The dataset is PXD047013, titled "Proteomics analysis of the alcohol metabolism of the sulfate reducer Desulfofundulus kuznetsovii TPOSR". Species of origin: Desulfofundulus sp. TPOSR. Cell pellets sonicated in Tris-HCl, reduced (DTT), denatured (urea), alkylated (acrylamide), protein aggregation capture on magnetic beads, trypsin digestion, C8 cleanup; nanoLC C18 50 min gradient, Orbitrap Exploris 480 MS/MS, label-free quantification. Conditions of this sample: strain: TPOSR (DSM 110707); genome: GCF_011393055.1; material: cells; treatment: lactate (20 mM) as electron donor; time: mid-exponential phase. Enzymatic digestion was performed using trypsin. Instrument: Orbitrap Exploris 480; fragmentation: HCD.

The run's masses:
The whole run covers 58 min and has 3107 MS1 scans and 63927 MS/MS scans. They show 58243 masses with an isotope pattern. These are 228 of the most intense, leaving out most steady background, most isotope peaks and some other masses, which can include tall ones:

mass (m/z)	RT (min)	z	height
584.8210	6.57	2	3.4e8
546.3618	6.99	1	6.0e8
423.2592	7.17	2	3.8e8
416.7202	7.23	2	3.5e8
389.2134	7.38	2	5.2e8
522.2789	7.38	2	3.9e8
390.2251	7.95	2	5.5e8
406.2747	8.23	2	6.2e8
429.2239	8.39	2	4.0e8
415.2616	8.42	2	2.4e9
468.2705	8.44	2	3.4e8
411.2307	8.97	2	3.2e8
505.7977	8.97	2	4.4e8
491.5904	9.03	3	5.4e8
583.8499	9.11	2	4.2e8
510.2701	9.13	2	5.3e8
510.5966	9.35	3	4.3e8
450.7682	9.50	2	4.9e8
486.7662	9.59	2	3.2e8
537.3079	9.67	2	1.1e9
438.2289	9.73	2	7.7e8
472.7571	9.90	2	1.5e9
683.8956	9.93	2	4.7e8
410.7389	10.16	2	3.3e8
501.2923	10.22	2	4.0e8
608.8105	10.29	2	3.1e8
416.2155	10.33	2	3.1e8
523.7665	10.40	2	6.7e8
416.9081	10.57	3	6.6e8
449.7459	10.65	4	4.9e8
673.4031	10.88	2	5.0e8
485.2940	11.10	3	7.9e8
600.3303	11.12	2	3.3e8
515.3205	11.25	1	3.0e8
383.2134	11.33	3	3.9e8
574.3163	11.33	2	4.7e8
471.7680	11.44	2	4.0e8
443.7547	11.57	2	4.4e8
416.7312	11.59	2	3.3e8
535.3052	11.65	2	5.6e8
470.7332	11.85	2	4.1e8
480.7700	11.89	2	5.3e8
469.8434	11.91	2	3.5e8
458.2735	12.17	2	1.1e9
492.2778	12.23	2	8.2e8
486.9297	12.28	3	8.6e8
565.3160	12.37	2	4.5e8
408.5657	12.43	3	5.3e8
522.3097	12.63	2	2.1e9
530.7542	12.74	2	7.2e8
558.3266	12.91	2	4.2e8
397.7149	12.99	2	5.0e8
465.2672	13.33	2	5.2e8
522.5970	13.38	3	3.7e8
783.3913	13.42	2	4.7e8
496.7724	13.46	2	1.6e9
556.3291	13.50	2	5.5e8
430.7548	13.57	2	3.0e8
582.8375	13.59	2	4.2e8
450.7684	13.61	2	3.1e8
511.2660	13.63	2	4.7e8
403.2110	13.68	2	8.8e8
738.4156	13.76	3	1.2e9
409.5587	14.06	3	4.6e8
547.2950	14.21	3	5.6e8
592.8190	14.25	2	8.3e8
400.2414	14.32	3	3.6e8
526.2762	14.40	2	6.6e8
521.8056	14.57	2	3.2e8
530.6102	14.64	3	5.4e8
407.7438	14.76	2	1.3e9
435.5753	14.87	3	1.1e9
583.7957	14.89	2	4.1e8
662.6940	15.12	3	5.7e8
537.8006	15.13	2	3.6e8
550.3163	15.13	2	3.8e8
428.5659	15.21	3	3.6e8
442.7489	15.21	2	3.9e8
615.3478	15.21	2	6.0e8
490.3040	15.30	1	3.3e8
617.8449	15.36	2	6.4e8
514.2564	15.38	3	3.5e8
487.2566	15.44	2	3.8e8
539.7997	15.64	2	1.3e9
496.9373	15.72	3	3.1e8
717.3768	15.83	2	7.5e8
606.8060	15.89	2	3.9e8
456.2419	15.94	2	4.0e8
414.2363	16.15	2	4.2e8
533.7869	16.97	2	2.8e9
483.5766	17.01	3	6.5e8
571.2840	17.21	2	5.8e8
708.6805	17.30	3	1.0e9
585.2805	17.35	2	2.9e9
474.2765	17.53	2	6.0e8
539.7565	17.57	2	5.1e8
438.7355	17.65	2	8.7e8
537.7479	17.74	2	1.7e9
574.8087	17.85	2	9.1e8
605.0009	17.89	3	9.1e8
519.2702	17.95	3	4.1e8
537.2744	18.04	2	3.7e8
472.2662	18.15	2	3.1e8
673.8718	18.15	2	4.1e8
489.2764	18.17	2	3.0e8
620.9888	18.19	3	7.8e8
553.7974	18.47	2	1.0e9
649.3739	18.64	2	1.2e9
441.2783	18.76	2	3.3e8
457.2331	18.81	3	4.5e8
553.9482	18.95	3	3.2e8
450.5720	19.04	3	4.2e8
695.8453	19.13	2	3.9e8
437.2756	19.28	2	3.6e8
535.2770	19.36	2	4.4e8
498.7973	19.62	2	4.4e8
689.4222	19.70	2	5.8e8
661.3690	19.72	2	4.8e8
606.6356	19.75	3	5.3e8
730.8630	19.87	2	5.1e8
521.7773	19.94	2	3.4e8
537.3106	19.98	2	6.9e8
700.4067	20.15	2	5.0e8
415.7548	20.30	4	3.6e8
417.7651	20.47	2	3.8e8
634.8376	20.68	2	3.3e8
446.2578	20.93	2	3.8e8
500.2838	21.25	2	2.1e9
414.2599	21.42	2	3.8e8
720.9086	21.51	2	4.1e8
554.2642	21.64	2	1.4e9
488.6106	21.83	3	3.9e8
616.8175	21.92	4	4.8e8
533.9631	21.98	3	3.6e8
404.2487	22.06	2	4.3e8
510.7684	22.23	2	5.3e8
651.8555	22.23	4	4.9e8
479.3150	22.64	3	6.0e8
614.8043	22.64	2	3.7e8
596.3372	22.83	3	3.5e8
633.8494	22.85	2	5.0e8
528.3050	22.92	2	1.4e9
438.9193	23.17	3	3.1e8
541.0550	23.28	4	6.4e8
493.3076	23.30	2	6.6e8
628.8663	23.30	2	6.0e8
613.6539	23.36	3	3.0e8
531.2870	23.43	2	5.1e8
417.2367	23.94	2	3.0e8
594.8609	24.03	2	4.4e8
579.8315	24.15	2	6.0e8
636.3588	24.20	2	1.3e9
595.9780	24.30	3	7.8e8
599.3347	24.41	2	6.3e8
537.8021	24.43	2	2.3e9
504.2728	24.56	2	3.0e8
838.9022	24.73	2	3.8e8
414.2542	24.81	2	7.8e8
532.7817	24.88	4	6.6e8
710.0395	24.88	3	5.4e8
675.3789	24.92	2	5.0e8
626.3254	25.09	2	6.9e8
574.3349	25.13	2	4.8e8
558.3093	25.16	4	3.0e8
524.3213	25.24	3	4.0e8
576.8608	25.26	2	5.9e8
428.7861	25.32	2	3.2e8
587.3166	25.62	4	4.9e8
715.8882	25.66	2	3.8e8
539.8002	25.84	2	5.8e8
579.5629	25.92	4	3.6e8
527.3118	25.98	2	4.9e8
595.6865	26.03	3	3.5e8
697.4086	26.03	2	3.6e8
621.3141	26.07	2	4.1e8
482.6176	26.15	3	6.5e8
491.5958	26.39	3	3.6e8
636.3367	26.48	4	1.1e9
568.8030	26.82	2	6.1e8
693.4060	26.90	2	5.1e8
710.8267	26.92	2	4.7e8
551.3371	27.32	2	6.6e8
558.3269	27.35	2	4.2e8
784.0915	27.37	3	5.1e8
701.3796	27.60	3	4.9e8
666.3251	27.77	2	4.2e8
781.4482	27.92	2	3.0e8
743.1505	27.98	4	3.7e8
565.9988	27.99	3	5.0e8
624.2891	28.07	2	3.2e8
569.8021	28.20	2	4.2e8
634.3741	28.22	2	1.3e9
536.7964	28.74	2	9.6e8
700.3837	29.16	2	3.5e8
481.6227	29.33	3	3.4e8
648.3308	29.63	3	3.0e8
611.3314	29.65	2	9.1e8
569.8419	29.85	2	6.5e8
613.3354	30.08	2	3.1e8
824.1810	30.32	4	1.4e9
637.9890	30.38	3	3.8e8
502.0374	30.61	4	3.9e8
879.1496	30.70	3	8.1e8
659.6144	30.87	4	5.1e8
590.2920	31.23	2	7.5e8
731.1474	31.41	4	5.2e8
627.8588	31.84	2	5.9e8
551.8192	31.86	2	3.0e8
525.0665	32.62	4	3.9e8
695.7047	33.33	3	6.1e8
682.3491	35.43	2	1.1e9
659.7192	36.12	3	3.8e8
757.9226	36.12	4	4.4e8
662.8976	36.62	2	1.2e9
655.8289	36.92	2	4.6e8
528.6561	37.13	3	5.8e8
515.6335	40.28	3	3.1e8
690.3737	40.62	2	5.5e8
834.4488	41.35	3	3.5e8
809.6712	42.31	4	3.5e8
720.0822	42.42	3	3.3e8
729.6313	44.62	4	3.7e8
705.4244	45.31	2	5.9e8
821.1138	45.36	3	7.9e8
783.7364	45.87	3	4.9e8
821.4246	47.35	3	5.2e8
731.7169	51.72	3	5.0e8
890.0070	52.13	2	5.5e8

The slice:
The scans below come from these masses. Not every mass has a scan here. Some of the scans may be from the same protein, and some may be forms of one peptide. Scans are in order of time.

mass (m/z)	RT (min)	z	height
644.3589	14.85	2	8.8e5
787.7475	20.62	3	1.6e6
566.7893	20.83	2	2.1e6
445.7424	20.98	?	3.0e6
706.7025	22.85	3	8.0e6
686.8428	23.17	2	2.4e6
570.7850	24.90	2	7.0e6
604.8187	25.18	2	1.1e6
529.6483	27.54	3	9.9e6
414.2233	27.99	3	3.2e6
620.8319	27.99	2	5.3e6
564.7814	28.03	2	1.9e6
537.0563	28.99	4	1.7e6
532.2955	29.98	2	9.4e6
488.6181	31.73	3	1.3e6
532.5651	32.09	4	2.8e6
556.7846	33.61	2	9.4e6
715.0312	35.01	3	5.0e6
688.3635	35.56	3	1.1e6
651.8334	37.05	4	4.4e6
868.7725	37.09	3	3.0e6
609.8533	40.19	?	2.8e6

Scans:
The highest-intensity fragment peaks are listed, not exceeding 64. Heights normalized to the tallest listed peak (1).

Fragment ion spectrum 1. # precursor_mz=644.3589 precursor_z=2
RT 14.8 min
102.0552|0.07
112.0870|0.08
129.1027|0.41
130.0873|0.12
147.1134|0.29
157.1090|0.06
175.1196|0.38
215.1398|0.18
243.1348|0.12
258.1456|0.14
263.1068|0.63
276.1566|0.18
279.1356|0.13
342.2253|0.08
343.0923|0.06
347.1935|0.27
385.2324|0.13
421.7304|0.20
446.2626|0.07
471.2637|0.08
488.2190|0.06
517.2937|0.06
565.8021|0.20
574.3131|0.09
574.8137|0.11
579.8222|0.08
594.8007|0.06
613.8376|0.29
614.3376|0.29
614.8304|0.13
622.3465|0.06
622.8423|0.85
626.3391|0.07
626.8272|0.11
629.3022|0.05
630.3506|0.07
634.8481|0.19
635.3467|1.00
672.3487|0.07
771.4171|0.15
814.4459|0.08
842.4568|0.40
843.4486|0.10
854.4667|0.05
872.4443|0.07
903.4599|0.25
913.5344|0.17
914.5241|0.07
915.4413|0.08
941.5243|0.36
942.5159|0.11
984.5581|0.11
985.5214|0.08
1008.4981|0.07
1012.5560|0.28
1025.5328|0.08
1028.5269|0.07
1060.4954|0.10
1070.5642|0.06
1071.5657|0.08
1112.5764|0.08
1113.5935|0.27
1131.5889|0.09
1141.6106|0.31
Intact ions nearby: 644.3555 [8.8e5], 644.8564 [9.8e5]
Proposed peptide: RPTPYGVAVAEK
Confidence: 99%
From: DNA processing protein (SAMN02745219_01321, A0A1M6EXR1, Desulfofundulus thermosubterraneus)
Assignments:
147.11  y1
276.16  y2
347.19  y3
446.26  y4
672.35  b6
771.42  b7
842.46  b8
421.73  b8^2+
941.52  b9
471.26  b9^2+
1012.56  b10
1141.61  b11
129.10  y1-18
130.09  y1-17
258.15  y2-18
1113.59  y11-18
913.53  a9
635.35  precursor-18^2+
102.06  imm(E)
112.09  imm(R-17)

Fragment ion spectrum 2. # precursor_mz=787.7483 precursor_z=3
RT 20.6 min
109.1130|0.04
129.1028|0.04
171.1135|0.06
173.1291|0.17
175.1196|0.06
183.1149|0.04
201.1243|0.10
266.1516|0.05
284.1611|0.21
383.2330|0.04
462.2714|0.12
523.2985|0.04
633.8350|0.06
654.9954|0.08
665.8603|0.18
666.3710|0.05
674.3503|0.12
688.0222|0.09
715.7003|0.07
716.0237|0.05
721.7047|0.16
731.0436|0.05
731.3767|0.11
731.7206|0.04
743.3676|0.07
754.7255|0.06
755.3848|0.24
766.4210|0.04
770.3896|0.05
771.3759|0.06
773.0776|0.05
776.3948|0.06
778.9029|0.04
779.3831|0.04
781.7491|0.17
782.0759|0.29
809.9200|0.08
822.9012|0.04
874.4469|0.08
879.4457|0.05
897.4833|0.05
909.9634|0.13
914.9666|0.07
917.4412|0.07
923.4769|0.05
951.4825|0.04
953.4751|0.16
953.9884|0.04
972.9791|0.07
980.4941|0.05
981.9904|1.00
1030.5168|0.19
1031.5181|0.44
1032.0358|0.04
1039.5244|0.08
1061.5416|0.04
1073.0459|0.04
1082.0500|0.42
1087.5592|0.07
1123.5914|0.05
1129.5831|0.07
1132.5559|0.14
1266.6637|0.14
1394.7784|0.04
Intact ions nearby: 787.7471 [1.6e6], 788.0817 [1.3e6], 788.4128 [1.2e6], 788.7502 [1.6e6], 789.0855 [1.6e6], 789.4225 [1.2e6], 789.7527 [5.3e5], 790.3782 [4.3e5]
Proposed peptide: VALTMALSEDREQERELKSR
Confidence: 90%
From: Hut operon positive regulatory protein (SAMN02745219_02006, A0A1M6HG62, Desulfofundulus thermosubterraneus)
Assignments:
175.12  y1
523.30  y8^2+
665.86  y10^2+
923.48  y15^2+
1039.52  y17^2+
731.04  y18^3+
754.73  y19^3+
171.11  b2
1031.52  b10
778.90  y12-18^2+
779.38  y12-17^2+
822.90  y13-17^2+
879.45  y14-17^2+
914.97  y15-17^2+
980.49  y16-17^2+
1030.52  y17-18^2+
1087.56  y18-17^2+
781.75  precursor-18^3+
782.08  precursor-17^3+
731.38  y18^3+ iso1

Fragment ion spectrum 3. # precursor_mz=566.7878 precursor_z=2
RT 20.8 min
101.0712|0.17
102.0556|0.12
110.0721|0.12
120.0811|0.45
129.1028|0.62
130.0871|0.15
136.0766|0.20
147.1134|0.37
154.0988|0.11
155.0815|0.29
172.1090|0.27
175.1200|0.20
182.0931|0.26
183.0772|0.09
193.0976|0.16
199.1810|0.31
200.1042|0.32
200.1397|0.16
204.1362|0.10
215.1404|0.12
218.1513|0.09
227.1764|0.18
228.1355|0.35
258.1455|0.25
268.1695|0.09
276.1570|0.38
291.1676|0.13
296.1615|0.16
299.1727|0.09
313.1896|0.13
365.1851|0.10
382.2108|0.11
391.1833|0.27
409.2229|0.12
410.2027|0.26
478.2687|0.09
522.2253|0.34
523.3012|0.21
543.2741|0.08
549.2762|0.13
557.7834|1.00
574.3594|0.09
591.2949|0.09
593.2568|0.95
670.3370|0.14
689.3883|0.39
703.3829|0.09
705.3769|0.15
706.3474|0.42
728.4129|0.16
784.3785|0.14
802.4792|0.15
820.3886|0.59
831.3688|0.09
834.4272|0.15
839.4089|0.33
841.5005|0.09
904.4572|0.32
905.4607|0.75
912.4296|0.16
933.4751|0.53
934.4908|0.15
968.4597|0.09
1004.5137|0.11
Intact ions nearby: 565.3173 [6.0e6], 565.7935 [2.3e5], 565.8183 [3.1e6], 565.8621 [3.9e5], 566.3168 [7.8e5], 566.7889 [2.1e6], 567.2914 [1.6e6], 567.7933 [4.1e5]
Proposed peptide: QALNIAMDEK
Confidence: 99%
From: Type I phosphodiesterase / nucleotide pyrophosphatase (SAMN02745219_02527, A0A1M6J6Q6, Desulfofundulus thermosubterraneus)
Assignments:
147.11  y1
276.16  y2
391.18  y3
522.23  y4
593.26  y5
706.35  y6
820.39  y7
933.48  y8
1004.51  y9
200.10  b2
313.19  b3
129.10  y1-18
130.09  y1-17
258.15  y2-18
182.09  b2-18
183.08  b2-17
296.16  b3-17
409.22  b4-18
410.20  b4-17
839.41  b8-18
968.46  b9-18
101.07  a1
172.11  a2
557.78  precursor-18^2+
200.14  internal LN-28
228.14  internal LN
299.17  internal ALN
102.06  imm(E)

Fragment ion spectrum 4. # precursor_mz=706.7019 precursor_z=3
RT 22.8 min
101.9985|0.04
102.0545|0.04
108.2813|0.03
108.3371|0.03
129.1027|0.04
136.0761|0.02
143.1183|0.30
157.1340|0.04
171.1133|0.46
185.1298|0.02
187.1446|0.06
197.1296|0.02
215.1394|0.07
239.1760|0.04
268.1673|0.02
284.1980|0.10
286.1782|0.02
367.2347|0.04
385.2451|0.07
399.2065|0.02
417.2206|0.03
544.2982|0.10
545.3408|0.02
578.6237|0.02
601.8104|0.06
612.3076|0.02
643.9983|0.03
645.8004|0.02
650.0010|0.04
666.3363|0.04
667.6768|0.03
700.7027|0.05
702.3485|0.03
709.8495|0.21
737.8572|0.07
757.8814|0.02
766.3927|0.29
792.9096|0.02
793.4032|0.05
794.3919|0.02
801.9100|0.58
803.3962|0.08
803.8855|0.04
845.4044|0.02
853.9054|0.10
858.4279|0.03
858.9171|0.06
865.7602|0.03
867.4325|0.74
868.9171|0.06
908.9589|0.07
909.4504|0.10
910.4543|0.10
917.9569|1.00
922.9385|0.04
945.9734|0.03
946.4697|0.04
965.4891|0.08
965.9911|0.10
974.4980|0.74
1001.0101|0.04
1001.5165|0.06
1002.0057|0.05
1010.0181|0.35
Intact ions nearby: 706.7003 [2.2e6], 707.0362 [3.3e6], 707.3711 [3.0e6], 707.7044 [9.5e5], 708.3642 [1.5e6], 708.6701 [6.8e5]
Compared with scan 2, the neutral mass is about 243.14 Da lighter. Shared peaks include that scan's b2. Shifted by that mass, divided by the ion's charge: that scan's y10^2+ to 544.30 (y8^2+ here), y15^2+ to 801.91 (y13^2+ here), y17^2+ to 917.96 (y15^2+ here), y18^3+ to 650.00 (y16^3+ here).
Proposed peptide: VALTMALSEDREQERELK
Confidence: 99%
From: Hut operon positive regulatory protein (SAMN02745219_02006, A0A1M6HG62, Desulfofundulus thermosubterraneus)
Assignments:
545.34  y4
544.30  y8^2+
601.81  y9^2+
666.34  y10^2+
709.85  y11^2+
766.39  y12^2+
801.91  y13^2+
867.43  y14^2+
917.96  y15^2+
612.31  y15^3+
974.50  y16^2+
650.00  y16^3+
1010.02  y17^2+
171.11  b2
284.20  b3
385.25  b4
129.10  y1-18
757.88  y12-17^2+
792.91  y13-18^2+
793.40  y13-17^2+
858.43  y14-18^2+
858.92  y14-17^2+
909.45  y15-17^2+
965.49  y16-18^2+
965.99  y16-17^2+
1001.01  y17-18^2+
367.23  b4-18
143.12  a2
700.70  precursor-18^3+
157.13  internal AL-28
185.13  internal AL
187.14  internal LT-28
197.13  internal LT-18
215.14  internal LT
268.17  internal ALT-18
286.18  internal ALT
417.22  internal ALTM
102.05  imm(E)
1001.52  y17-18^2+ iso1

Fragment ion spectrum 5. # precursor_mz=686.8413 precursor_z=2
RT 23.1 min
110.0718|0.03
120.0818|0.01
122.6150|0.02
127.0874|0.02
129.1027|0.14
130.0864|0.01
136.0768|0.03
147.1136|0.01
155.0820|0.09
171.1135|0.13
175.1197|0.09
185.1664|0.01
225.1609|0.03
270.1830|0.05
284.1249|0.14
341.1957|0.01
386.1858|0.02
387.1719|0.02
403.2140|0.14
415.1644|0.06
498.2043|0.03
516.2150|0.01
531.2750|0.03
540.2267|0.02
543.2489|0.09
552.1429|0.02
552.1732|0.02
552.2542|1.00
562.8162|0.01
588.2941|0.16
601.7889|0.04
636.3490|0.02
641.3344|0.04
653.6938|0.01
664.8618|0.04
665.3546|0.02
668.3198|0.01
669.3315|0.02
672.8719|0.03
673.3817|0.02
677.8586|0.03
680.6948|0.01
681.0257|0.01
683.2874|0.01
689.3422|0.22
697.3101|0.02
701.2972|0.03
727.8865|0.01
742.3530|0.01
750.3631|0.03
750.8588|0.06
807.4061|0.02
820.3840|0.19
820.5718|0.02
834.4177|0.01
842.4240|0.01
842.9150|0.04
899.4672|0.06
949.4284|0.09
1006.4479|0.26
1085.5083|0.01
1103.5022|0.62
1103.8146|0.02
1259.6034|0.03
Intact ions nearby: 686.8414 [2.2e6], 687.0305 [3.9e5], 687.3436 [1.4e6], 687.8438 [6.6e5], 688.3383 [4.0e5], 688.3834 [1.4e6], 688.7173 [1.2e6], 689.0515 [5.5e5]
Proposed peptide: IGVPGEMTGQPMR
Confidence: 99%
From: Type I phosphodiesterase / nucleotide pyrophosphatase (SAMN02745219_02527, A0A1M6J6Q6, Desulfofundulus thermosubterraneus)
Assignments:
175.12  y1
403.21  y3
531.28  y4
588.29  y5
689.34  y6
820.38  y7
949.43  y8
1006.45  y9
1103.50  y10
552.25  y10^2+
601.79  y11^2+
1259.60  y12
171.11  b2
270.18  b3
386.19  y3-17
543.25  y10-18^2+
127.09  internal PG-28
155.08  internal PG
284.12  internal PGE
415.16  internal PGEM
516.22  internal PGEMT

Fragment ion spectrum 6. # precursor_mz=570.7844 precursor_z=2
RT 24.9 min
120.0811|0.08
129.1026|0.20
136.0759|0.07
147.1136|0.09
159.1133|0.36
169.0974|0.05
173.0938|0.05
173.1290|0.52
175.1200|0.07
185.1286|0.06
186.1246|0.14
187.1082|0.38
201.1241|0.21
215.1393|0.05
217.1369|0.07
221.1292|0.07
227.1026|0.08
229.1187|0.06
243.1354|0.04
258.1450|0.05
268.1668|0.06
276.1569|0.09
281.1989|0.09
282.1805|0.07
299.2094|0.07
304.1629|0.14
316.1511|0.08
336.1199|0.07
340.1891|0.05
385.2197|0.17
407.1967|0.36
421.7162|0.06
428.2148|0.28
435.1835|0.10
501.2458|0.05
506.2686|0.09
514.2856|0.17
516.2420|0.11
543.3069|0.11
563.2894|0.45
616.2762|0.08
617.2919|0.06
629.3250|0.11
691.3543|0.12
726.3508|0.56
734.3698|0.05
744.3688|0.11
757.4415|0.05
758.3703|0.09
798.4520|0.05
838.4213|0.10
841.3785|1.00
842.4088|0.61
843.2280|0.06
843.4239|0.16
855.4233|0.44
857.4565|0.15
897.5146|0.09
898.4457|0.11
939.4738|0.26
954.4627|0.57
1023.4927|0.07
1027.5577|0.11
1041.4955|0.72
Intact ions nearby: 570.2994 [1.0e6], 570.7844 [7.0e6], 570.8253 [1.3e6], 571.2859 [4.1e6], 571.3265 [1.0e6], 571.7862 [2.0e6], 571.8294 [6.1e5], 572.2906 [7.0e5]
Proposed peptide: VSIDYGVMEK
Confidence: 99%
From: a variant or close relative of mannose-1-phosphate guanylyltransferase (SAMN02745219_01535, A0A1M6FSL7, Desulfofundulus thermosubterraneus)
Assignments:
147.11  y1
276.16  y2
407.20  y3
506.27  y4
563.29  y5
726.35  y6
841.38  y7
954.46  y8
1041.50  y9
187.11  b2
734.37  b7
129.10  y1-18
258.15  y2-18
1023.49  y9-18
169.10  b2-18
282.18  b3-18
617.29  b6-18
159.11  a2
173.13  internal SI-28
201.12  internal SI
229.12  internal ID
316.15  internal SID
336.12  internal DYG
136.08  imm(Y)
Probable co-eluting peptide: ATLPELPDER [z=2] - b2 173.09, y1 175.12, y2 304.16, y4 516.24, y5 629.33, y6 758.37, y7 855.42

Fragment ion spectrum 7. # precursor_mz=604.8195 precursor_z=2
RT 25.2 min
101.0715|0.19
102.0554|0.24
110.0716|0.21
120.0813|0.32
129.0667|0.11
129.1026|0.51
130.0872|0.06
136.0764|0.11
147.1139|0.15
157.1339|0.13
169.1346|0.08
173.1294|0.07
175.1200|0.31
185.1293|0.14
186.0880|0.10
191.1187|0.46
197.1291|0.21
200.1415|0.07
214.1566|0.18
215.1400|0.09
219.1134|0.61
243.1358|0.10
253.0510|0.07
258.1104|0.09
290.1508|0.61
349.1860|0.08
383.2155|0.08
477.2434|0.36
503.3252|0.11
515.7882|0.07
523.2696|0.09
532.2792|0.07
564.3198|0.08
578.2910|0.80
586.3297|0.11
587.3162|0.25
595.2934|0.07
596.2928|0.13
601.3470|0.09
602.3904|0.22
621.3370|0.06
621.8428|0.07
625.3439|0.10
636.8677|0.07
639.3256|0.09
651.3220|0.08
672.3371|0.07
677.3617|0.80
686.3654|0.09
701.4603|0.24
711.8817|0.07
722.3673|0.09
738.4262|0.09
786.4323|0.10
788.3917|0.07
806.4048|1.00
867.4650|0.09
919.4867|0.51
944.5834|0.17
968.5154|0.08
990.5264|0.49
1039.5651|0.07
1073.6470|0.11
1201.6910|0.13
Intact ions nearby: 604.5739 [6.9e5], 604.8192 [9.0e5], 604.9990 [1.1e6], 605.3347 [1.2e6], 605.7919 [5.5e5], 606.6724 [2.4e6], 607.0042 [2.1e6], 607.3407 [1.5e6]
Proposed peptide: AFALEVTGASSR
Confidence: 99%
From: Cell division ATP-binding protein FtsE (ftsE, A0A1M6C234, Desulfofundulus thermosubterraneus)
Assignments:
175.12  y1
349.19  y3
477.24  y5
578.29  y6
677.36  y7
806.40  y8
919.49  y9
990.53  y10
219.11  b2
290.15  b3
532.28  b5
788.39  y8-18
191.12  a2
101.07  internal GA-28
129.07  internal GA
157.13  internal AL-28
185.13  internal AL
215.14  internal LE-28
243.14  internal LE
102.06  imm(E)
120.08  imm(F)

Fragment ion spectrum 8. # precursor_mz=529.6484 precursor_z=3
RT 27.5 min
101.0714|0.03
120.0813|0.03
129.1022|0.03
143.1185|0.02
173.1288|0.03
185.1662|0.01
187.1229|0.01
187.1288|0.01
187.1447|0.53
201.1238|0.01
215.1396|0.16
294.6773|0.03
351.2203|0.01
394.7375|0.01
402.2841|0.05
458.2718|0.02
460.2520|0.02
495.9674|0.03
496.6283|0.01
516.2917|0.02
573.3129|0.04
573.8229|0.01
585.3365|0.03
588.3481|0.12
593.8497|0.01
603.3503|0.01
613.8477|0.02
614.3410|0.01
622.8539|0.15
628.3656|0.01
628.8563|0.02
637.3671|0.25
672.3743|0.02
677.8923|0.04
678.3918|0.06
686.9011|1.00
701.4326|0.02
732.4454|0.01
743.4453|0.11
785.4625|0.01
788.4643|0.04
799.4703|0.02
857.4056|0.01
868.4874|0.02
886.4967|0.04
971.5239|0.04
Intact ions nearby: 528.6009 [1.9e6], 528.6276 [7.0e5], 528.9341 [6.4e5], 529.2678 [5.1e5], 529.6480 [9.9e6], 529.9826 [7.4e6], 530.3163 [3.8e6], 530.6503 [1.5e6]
Proposed peptide: TLVSRLESLGEVRK
Confidence: 99%
From: HTH cro/C1-type domain-containing protein (SAMN02745219_02726, A0A1M6JXE9, Desulfofundulus thermosubterraneus)
Assignments:
402.28  y3
588.35  y5
294.68  y5^2+
701.43  y6
351.22  y6^2+
788.46  y7
394.74  y7^2+
593.85  y10^2+
637.37  y11^2+
686.90  y12^2+
458.27  y12^3+
743.45  y13^2+
495.97  y13^3+
215.14  b2
799.47  b7
886.50  b8
129.10  y1-18
585.34  y10-17^2+
628.37  y11-18^2+
628.86  y11-17^2+
677.89  y12-18^2+
678.39  y12-17^2+
868.49  b8-18
187.14  a2
173.13  internal SL-28
201.12  internal SL

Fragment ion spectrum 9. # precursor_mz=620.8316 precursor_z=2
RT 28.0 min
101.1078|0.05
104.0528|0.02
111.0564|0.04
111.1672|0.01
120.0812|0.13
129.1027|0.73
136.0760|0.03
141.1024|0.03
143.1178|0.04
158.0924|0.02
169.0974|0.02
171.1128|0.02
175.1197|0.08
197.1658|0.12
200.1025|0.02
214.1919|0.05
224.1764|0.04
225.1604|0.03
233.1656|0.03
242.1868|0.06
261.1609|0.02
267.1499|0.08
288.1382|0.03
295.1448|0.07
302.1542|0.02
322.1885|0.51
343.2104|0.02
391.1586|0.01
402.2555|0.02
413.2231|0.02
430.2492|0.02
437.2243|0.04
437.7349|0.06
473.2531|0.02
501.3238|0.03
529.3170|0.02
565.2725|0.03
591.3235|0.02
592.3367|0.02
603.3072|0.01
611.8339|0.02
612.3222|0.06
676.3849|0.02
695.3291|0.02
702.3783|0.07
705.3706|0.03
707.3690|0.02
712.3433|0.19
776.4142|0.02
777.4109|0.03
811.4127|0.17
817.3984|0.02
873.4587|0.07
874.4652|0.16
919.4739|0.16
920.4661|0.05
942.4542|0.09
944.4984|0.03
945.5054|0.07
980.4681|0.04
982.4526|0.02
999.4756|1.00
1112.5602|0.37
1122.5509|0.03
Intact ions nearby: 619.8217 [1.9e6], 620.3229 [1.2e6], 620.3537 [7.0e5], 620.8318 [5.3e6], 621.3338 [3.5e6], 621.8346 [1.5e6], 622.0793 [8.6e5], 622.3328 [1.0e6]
Proposed peptide: KIGMVFQDFR
Confidence: 99%
From: Cell division ATP-binding protein FtsE (ftsE, A0A1M6C234, Desulfofundulus thermosubterraneus)
Assignments:
175.12  y1
322.19  y2
565.27  y4
712.34  y5
811.41  y6
942.45  y7
999.48  y8
1112.56  y9
242.19  b2
430.25  b4
529.32  b5
676.38  b6
919.47  b8
158.09  y1-17
982.45  y8-17
224.18  b2-18
225.16  b2-17
413.22  b4-17
101.11  a1
214.19  a2
402.26  a4
501.32  a5
612.32  precursor-17^2+
143.12  internal IG-28
171.11  internal IG
288.14  internal GMV
302.15  internal IGM
104.05  imm(M)
120.08  imm(F)

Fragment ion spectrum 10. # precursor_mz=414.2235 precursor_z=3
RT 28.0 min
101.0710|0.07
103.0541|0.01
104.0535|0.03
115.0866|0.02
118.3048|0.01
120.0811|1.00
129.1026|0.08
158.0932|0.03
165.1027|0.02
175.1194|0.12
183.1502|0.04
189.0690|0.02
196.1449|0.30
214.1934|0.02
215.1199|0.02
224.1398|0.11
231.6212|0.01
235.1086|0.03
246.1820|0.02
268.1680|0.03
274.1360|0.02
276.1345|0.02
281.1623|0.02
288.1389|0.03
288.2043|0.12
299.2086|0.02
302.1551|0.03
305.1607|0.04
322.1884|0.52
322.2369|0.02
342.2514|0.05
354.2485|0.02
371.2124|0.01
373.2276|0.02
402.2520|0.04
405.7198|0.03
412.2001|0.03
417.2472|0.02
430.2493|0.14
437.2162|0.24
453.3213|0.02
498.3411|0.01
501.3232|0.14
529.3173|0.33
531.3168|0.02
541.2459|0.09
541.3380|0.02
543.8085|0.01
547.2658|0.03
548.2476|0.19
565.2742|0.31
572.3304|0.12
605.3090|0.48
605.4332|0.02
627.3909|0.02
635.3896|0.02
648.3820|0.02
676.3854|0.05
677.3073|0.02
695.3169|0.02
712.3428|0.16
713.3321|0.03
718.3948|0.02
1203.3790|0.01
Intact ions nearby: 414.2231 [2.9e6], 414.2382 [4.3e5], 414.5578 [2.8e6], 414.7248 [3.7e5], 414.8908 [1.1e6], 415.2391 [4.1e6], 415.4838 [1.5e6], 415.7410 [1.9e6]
The same neutral mass as scan 9, at another charge and at about the same time. Recurring here: scan 9's b4, b5, b6, y1, y2, y4 and y5.
Proposed peptide: KIGMVFQDFR
Confidence: 99%
From: Cell division ATP-binding protein FtsE (ftsE, A0A1M6C234, Desulfofundulus thermosubterraneus)
Assignments:
175.12  y1
322.19  y2
437.22  y3
565.27  y4
712.34  y5
299.21  b3
430.25  b4
529.32  b5
676.39  b6
158.09  y1-17
305.16  y2-17
547.27  y4-18
548.25  y4-17
274.14  y4-18^2+
695.32  y5-17
214.19  a2
402.25  a4
501.32  a5
189.07  internal GM
276.13  internal FQ
288.14  internal GMV
302.16  internal IGM
101.07  imm(Q)
104.05  imm(M)
120.08  imm(F)

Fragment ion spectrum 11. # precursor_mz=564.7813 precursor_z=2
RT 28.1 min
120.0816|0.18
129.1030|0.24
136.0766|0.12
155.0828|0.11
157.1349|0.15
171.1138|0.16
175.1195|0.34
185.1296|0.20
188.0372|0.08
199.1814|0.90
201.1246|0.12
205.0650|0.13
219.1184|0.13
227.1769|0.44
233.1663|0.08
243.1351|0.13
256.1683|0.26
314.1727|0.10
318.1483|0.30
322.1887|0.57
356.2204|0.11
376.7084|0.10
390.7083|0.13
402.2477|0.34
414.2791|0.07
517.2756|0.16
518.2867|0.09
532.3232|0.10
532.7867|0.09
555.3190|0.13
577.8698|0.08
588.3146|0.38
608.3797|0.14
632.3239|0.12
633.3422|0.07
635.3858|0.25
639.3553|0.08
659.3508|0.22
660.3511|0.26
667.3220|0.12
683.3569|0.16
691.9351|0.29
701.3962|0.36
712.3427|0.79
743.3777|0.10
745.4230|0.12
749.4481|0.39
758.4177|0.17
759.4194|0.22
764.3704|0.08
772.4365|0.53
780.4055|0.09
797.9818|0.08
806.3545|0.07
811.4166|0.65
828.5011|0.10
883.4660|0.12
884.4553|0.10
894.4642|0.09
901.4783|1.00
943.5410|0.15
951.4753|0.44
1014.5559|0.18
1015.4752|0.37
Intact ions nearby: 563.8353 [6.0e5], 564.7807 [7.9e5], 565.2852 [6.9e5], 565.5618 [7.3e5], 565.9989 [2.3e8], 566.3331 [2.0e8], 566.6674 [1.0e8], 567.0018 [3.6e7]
Compared with scan 9, this peptide measures about 112.10 Da lighter. Shared peaks include that scan's y1, y2, y5 and y6. Moved by the same mass: scan 9's b4 to 318.15 (b3 here).
Proposed peptide: IGM(ox)VFQDFR
Confidence: 99%
From: Cell division ATP-binding protein FtsE (ftsE, A0A1M6C234, Desulfofundulus thermosubterraneus)
Assignments:
175.12  y1
322.19  y2
712.34  y5
811.42  y6
1015.48  y8
171.11  b2
318.15  b3
951.48  y8-64
743.38  b7-64
120.08  imm(F)

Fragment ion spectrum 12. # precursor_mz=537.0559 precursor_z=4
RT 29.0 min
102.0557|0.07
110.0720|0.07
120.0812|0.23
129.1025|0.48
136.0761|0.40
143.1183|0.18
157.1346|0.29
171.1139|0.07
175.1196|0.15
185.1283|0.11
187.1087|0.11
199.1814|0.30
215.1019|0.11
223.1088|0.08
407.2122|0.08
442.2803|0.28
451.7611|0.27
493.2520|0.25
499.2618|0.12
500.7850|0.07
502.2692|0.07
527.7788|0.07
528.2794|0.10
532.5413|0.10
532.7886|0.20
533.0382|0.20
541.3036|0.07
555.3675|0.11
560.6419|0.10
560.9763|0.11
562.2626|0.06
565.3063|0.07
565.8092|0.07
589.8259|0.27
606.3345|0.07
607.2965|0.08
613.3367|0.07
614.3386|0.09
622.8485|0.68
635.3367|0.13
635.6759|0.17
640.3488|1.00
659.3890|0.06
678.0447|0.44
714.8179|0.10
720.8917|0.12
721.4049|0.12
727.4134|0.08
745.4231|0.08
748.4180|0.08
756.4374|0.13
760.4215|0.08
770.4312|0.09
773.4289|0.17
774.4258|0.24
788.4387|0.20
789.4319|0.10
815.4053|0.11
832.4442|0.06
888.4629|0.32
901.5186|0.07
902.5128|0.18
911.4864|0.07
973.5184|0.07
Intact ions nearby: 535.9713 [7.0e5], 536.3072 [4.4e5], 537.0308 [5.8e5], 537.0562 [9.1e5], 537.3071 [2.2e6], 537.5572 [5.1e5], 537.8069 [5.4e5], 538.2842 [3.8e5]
Proposed peptide: LIFREELPTRGQVLFNGR
Confidence: 99%
From: Cell division ATP-binding protein FtsE (ftsE, A0A1M6C234, Desulfofundulus thermosubterraneus)
Assignments:
175.12  y1
493.25  y4
606.33  y5
622.85  y11^2+
640.35  y16^3+
678.04  y17^3+
659.39  b5
788.44  b6
901.52  b7
770.43  b13^2+
565.81  y10-17^2+
614.34  y11-17^2+
541.30  b9-18^2+
199.18  a2
528.28  internal REEL
562.26  internal FREE
102.06  imm(E)
120.08  imm(F)

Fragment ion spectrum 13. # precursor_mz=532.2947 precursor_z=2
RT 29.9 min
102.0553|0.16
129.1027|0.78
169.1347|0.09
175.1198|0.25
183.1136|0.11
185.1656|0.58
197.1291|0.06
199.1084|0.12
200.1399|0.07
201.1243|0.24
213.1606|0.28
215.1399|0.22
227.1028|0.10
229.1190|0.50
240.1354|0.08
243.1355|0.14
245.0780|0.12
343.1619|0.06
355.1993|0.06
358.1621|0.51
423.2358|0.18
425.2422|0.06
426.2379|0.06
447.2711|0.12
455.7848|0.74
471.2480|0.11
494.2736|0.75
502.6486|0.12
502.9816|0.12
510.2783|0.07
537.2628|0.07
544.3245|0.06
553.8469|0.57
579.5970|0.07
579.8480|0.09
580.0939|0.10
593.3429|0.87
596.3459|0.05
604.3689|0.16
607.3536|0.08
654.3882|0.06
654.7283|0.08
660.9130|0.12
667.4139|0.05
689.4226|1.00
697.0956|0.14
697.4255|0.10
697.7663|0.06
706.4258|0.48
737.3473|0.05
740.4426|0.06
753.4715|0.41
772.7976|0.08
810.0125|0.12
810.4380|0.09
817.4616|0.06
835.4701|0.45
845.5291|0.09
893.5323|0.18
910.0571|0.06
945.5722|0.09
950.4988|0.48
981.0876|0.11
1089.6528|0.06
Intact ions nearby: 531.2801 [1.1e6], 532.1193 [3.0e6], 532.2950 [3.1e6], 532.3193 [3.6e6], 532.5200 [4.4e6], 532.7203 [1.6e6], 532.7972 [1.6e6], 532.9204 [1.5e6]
Proposed peptide: LDELVAFTR
Confidence: 99%
From: Anthranilate phosphoribosyltransferase (trpD, A0A1M6HGI6, Desulfofundulus thermosubterraneus)
Assignments:
175.12  y1
423.24  y3
494.27  y4
593.34  y5
706.43  y6
835.47  y7
950.50  y8
229.12  b2
358.16  b3
471.25  b4
817.46  y7-18
201.12  a2
102.06  imm(E)

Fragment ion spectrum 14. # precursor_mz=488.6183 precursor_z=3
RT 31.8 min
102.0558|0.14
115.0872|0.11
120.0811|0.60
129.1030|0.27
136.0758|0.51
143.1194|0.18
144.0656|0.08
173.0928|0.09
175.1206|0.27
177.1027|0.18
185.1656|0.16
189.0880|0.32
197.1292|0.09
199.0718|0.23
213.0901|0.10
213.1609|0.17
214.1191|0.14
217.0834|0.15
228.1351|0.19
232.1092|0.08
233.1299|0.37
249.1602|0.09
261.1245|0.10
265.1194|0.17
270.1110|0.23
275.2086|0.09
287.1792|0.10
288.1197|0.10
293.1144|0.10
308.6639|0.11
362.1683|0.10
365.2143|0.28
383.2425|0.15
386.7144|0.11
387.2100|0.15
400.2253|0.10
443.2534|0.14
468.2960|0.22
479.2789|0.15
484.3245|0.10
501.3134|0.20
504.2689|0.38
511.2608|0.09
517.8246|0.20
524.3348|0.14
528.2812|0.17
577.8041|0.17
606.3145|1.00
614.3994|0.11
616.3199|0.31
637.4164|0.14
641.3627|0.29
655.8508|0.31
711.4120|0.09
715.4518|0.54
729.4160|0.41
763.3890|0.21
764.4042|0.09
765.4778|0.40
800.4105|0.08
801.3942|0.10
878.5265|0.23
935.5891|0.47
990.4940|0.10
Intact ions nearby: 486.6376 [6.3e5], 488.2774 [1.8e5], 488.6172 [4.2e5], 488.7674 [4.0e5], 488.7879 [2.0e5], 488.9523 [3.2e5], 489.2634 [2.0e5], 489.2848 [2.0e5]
Proposed peptide: DTAAAVGLGALHVLR
Confidence: 99%
From: mannose-1-phosphate guanylyltransferase (SAMN02745219_01535, A0A1M6FSL7, Desulfofundulus thermosubterraneus)
Assignments:
175.12  y1
524.33  y4
637.42  y5
765.48  y7
383.24  y7^2+
935.59  y9
468.30  y9^2+
517.82  y10^2+
217.08  b2
288.12  b3
199.07  b2-18
270.11  b3-18
511.26  b6-18
189.09  a2
214.12  internal AAA
228.14  internal AVG

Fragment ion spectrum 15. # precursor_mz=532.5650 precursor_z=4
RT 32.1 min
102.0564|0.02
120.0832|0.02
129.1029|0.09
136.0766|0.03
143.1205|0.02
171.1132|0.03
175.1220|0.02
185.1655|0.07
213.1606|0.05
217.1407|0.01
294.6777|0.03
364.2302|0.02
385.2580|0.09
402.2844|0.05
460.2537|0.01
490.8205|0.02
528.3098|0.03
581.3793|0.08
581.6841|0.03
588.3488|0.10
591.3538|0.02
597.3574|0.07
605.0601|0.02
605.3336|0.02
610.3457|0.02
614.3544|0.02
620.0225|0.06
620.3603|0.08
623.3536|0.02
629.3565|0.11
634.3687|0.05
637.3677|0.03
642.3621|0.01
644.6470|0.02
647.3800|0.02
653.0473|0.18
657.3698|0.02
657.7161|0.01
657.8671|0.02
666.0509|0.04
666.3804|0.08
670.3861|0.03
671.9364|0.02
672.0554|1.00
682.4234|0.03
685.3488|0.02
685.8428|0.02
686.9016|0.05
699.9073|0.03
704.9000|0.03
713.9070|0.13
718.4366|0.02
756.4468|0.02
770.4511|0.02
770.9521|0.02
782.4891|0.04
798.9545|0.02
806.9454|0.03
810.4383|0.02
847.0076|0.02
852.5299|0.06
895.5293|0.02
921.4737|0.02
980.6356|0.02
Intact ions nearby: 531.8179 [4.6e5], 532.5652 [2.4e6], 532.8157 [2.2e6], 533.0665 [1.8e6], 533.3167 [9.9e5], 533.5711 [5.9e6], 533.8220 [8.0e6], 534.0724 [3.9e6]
Compared with scan 8, the neutral mass is about 540.31 Da heavier. Recurring here: scan 8's y3, y5, y5^2+, y11^2+ and y12^2+.
Proposed peptide: LGVDRTLVSRLESLGEVRK
Confidence: 99%
From: HTH cro/C1-type domain-containing protein (SAMN02745219_02726, A0A1M6JXE9, Desulfofundulus thermosubterraneus)
Assignments:
402.28  y3
588.35  y5
294.68  y5^2+
637.37  y11^2+
686.90  y12^2+
581.68  y15^3+
620.02  y16^3+
653.05  y17^3+
672.06  y18^3+
171.11  b2
642.36  b6
670.39  b12^2+
713.91  b13^2+
770.45  b14^2+
798.95  b15^2+
129.10  y1-18
385.26  y3-17
597.36  b11-17^2+
704.90  b13-18^2+
143.12  a2
528.31  precursor-17^4+
185.17  internal LV-28
213.16  internal LV
102.06  imm(E)
620.36  y16^3+ iso1
770.95  b14^2+ iso1

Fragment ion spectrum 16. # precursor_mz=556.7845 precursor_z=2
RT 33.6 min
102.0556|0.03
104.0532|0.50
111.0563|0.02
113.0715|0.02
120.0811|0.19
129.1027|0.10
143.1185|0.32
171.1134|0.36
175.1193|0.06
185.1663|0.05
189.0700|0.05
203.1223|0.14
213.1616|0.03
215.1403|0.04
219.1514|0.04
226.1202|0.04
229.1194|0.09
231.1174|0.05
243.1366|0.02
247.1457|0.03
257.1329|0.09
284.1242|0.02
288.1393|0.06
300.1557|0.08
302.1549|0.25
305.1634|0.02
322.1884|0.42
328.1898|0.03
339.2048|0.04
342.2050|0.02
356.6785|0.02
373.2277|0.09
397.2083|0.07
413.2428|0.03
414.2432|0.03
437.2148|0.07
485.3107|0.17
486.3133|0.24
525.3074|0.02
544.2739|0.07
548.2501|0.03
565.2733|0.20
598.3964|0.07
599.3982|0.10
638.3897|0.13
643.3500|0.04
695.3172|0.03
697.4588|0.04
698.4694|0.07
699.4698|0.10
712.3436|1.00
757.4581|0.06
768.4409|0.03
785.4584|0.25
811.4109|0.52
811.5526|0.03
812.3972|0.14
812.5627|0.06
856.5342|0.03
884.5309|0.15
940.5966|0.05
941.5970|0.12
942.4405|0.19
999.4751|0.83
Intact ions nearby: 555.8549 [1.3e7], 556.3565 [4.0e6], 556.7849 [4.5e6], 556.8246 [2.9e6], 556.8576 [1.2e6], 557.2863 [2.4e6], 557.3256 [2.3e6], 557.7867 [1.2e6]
Compared with scan 11, this peptide measures about 15.99 Da lighter. Recurring here: that scan's b2, y1, y2, y5 and y6. Shifted by that mass: that scan's b3 to 302.15, y8 to 999.48.
Proposed peptide: IGMVFQDFR
Confidence: 99%
From: Cell division ATP-binding protein FtsE (ftsE, A0A1M6C234, Desulfofundulus thermosubterraneus)
Assignments:
175.12  y1
322.19  y2
437.21  y3
565.27  y4
712.34  y5
356.68  y5^2+
811.41  y6
999.48  y8
171.11  b2
302.15  b3
305.16  y2-17
548.25  y4-17
695.32  y5-17
397.21  y6-18^2+
143.12  a2
189.07  internal GM
203.12  internal MV-28
219.15  internal VF-28
231.12  internal MV
247.15  internal VF
288.14  internal GMV
104.05  imm(M)
120.08  imm(F)
Probable co-eluting peptide: AVELVLPQLK [z=2] - b3 300.16, b4 413.24, y4 485.31, y5 598.40, y6 697.46

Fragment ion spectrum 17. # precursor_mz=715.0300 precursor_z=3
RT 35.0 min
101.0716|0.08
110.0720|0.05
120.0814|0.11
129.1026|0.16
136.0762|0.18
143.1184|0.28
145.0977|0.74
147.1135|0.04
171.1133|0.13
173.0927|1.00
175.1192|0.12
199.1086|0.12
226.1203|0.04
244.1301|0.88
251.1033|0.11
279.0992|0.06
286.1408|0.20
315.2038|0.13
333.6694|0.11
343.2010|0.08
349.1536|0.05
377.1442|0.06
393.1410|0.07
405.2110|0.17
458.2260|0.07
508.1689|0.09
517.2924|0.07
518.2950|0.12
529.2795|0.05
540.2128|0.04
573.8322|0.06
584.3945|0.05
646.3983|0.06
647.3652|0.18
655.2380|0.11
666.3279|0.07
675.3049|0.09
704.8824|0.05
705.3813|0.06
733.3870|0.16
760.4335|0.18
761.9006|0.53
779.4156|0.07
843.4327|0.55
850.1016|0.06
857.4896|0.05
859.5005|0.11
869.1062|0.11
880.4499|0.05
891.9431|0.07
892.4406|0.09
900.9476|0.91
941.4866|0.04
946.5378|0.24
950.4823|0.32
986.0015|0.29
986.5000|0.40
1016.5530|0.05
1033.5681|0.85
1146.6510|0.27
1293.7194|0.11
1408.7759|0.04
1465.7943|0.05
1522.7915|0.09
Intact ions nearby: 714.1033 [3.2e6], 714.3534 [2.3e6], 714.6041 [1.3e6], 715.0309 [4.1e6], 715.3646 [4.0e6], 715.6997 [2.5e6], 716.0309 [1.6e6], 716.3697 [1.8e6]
Proposed peptide: TAAVDYGGDFISSVNKITER
Confidence: 99%
From: Hut operon positive regulatory protein (SAMN02745219_02006, A0A1M6HG62, Desulfofundulus thermosubterraneus)
Assignments:
175.12  y1
405.21  y3
518.30  y4
646.40  y5
760.43  y6
859.50  y7
946.54  y8
1033.57  y9
517.29  y9^2+
1146.65  y10
573.83  y10^2+
1293.72  y11
647.37  y11^2+
704.88  y12^2+
733.39  y13^2+
1522.79  y14
761.90  y14^2+
843.43  y15^2+
900.95  y16^2+
950.48  y17^2+
986.00  y18^2+
173.09  b2
244.13  b3
343.20  b4
458.23  b5
1016.55  y9-17
891.94  y16-18^2+
892.44  y16-17^2+
941.49  y17-18^2+
226.12  b3-18
145.10  a2
315.20  a4
143.12  internal AV-28
171.11  internal AV
251.10  internal DY-28
279.10  internal DY
286.14  internal AVD
377.14  internal GGDF
393.14  internal DYGG
120.08  imm(F)
136.08  imm(Y)
705.38  y12^2+ iso1
986.50  y18^2+ iso1

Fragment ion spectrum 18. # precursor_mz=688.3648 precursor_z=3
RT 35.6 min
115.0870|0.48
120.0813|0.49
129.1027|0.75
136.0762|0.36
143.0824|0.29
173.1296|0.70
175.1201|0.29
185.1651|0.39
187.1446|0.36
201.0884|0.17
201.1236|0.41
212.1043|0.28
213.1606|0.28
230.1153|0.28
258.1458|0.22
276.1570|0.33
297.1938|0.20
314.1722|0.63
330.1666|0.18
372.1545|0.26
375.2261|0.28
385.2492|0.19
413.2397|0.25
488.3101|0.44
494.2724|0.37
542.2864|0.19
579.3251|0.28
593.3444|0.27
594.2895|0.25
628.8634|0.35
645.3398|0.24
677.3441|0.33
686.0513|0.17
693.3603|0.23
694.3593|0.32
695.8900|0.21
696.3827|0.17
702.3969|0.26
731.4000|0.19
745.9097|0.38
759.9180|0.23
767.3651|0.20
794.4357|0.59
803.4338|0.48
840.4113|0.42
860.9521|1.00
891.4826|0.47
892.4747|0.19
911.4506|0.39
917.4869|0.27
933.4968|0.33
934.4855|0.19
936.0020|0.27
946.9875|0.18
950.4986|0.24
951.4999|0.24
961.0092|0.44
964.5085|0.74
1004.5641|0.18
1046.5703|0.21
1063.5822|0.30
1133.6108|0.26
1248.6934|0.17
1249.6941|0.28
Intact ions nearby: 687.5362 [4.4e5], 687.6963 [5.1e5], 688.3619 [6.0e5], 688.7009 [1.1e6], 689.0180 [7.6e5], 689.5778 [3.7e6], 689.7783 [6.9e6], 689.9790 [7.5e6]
Relative to scan 13, this peptide measures about 999.50 Da heavier. Shared peaks include that scan's y1, y4, y5 and y8.
Proposed peptide: AASIDSGAAAGKLDELVAFTR
Confidence: 99%
From: Anthranilate phosphoribosyltransferase (trpD, A0A1M6HGI6, Desulfofundulus thermosubterraneus)
Assignments:
175.12  y1
494.27  y4
593.34  y5
950.50  y8
1063.58  y9
1248.69  y11
695.89  y13^2+
731.40  y14^2+
759.92  y15^2+
803.43  y16^2+
860.95  y17^2+
917.49  y18^2+
961.01  y19^2+
143.08  b2
230.12  b3
1046.57  y9-17
794.44  y16-18^2+
212.10  b3-18
115.09  a2
413.24  internal ELVA
120.08  imm(F)
951.50  y8 iso1

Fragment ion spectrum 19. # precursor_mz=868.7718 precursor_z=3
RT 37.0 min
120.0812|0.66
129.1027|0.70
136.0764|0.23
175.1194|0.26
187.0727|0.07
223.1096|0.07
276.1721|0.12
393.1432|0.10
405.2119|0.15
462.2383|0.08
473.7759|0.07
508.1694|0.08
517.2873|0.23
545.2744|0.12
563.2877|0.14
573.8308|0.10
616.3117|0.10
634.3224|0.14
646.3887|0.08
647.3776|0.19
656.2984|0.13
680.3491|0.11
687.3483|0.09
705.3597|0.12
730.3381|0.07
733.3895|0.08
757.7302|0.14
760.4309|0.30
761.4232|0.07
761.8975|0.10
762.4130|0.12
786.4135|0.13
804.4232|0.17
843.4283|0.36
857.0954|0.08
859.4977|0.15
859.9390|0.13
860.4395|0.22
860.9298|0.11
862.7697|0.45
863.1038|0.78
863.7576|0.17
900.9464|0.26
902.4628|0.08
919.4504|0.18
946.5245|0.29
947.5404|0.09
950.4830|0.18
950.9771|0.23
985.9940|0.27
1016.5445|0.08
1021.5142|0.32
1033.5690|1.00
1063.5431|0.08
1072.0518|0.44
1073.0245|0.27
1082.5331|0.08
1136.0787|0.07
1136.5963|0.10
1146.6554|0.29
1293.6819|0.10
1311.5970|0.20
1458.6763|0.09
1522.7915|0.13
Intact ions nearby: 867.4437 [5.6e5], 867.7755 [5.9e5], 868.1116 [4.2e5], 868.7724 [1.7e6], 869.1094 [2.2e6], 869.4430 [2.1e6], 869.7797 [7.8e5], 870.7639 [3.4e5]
Relative to scan 17, this peptide measures about 461.23 Da heavier. Recurring here: that scan's y10^2+, y13^2+, y14, y14^2+, y15^2+, y16^2+, y17^2+ and y18^2+. Moved by the same mass: that scan's b2 to 634.32 (b6 here), b3 to 705.36 (b7 here), b4 to 804.42 (b8 here), b5 to 919.45 (b9 here).
Proposed peptide: EGFKTAAVDYGGDFISSVNKITER
Confidence: 99%
From: Hut operon positive regulatory protein (SAMN02745219_02006, A0A1M6HG62, Desulfofundulus thermosubterraneus)
Assignments:
175.12  y1
405.21  y3
646.39  y5
760.43  y6
859.50  y7
946.52  y8
473.78  y8^2+
1033.57  y9
517.29  y9^2+
1146.66  y10
573.83  y10^2+
733.39  y13^2+
1522.79  y14
761.90  y14^2+
843.43  y15^2+
900.95  y16^2+
950.48  y17^2+
985.99  y18^2+
1021.51  y19^2+
1072.05  y20^2+
1136.08  y21^2+
757.73  y21^3+
187.07  b2
462.24  b4
563.29  b5
634.32  b6
705.36  b7
804.42  b8
919.45  b9
1082.53  b10
1311.60  b13
656.30  b13^2+
1458.68  b14
1016.54  y9-17
1063.54  y20-17^2+
223.11  b4-17^2+
545.27  b5-18
616.31  b6-18
687.35  b7-18
786.41  b8-18
862.77  precursor-18^3+
863.10  precursor-17^3+
276.17  internal FK
393.14  internal DYGG
120.08  imm(F)
136.08  imm(Y)
950.98  y17^2+ iso1

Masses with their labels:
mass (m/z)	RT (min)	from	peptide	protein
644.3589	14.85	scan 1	RPTPYGVAVAEK	DNA processing protein (A0A1M6EXR1)
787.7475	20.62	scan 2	VALTMALSEDREQERELKSR	Hut operon positive regulatory protein (A0A1M6HG62)
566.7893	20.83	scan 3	QALNIAMDEK	Type I phosphodiesterase / nucleotide pyrophosphatase (A0A1M6J6Q6)
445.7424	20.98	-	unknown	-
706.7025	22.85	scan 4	VALTMALSEDREQERELK	Hut operon positive regulatory protein (A0A1M6HG62)
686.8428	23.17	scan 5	IGVPGEMTGQPMR	Type I phosphodiesterase / nucleotide pyrophosphatase (A0A1M6J6Q6)
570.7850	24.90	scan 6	VSIDYGVMEK	a variant or close relative of mannose-1-phosphate guanylyltransferase (A0A1M6FSL7)
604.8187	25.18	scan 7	AFALEVTGASSR	ftsE
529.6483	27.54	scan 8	TLVSRLESLGEVRK	HTH cro/C1-type domain-containing protein (A0A1M6JXE9)
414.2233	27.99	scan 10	KIGMVFQDFR	ftsE
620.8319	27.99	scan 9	KIGMVFQDFR	ftsE
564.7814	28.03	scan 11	IGM(ox)VFQDFR	ftsE
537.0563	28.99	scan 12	LIFREELPTRGQVLFNGR	ftsE
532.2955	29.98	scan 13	LDELVAFTR	trpD
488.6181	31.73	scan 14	DTAAAVGLGALHVLR	mannose-1-phosphate guanylyltransferase (A0A1M6FSL7)
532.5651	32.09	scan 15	LGVDRTLVSRLESLGEVRK	HTH cro/C1-type domain-containing protein (A0A1M6JXE9)
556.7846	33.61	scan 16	IGMVFQDFR	ftsE
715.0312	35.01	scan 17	TAAVDYGGDFISSVNKITER	Hut operon positive regulatory protein (A0A1M6HG62)
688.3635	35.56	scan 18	AASIDSGAAAGKLDELVAFTR	trpD
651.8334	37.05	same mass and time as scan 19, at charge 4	EGFKTAAVDYGGDFISSVNKITER	Hut operon positive regulatory protein (A0A1M6HG62)
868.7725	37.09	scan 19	EGFKTAAVDYGGDFISSVNKITER	Hut operon positive regulatory protein (A0A1M6HG62)
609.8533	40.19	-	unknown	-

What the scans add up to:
- Scans 2, 4, 17 and 19: 4 peptides of Hut operon positive regulatory protein (SAMN02745219_02006, A0A1M6HG62, Desulfofundulus thermosubterraneus). These scans cover residues 12-31 and 35-58 of its 139 residues.
- Scans 3 and 5: 2 peptides of Type I phosphodiesterase / nucleotide pyrophosphatase (SAMN02745219_02527, A0A1M6J6Q6, Desulfofundulus thermosubterraneus). These scans cover residues 196-205 and 358-370 of its 752 residues.
- Scans 6 and 14: 2 peptides of mannose-1-phosphate guanylyltransferase (SAMN02745219_01535, A0A1M6FSL7, Desulfofundulus thermosubterraneus) or of its close relatives.
- Scans 7, 9, 10, 11, 12 and 16: 4 peptides of Cell division ATP-binding protein FtsE (ftsE, A0A1M6C234, Desulfofundulus thermosubterraneus). These scans cover residues 47-64, 80-89 and 101-112 of its 228 residues.
- Scans 8 and 15: 2 peptides of HTH cro/C1-type domain-containing protein (SAMN02745219_02726, A0A1M6JXE9, Desulfofundulus thermosubterraneus). These scans cover residues 45-63 of its 179 residues.
- Scans 13 and 18: 2 peptides of Anthranilate phosphoribosyltransferase (trpD, A0A1M6HGI6, Desulfofundulus thermosubterraneus). These scans cover residues 315-335 of its 344 residues.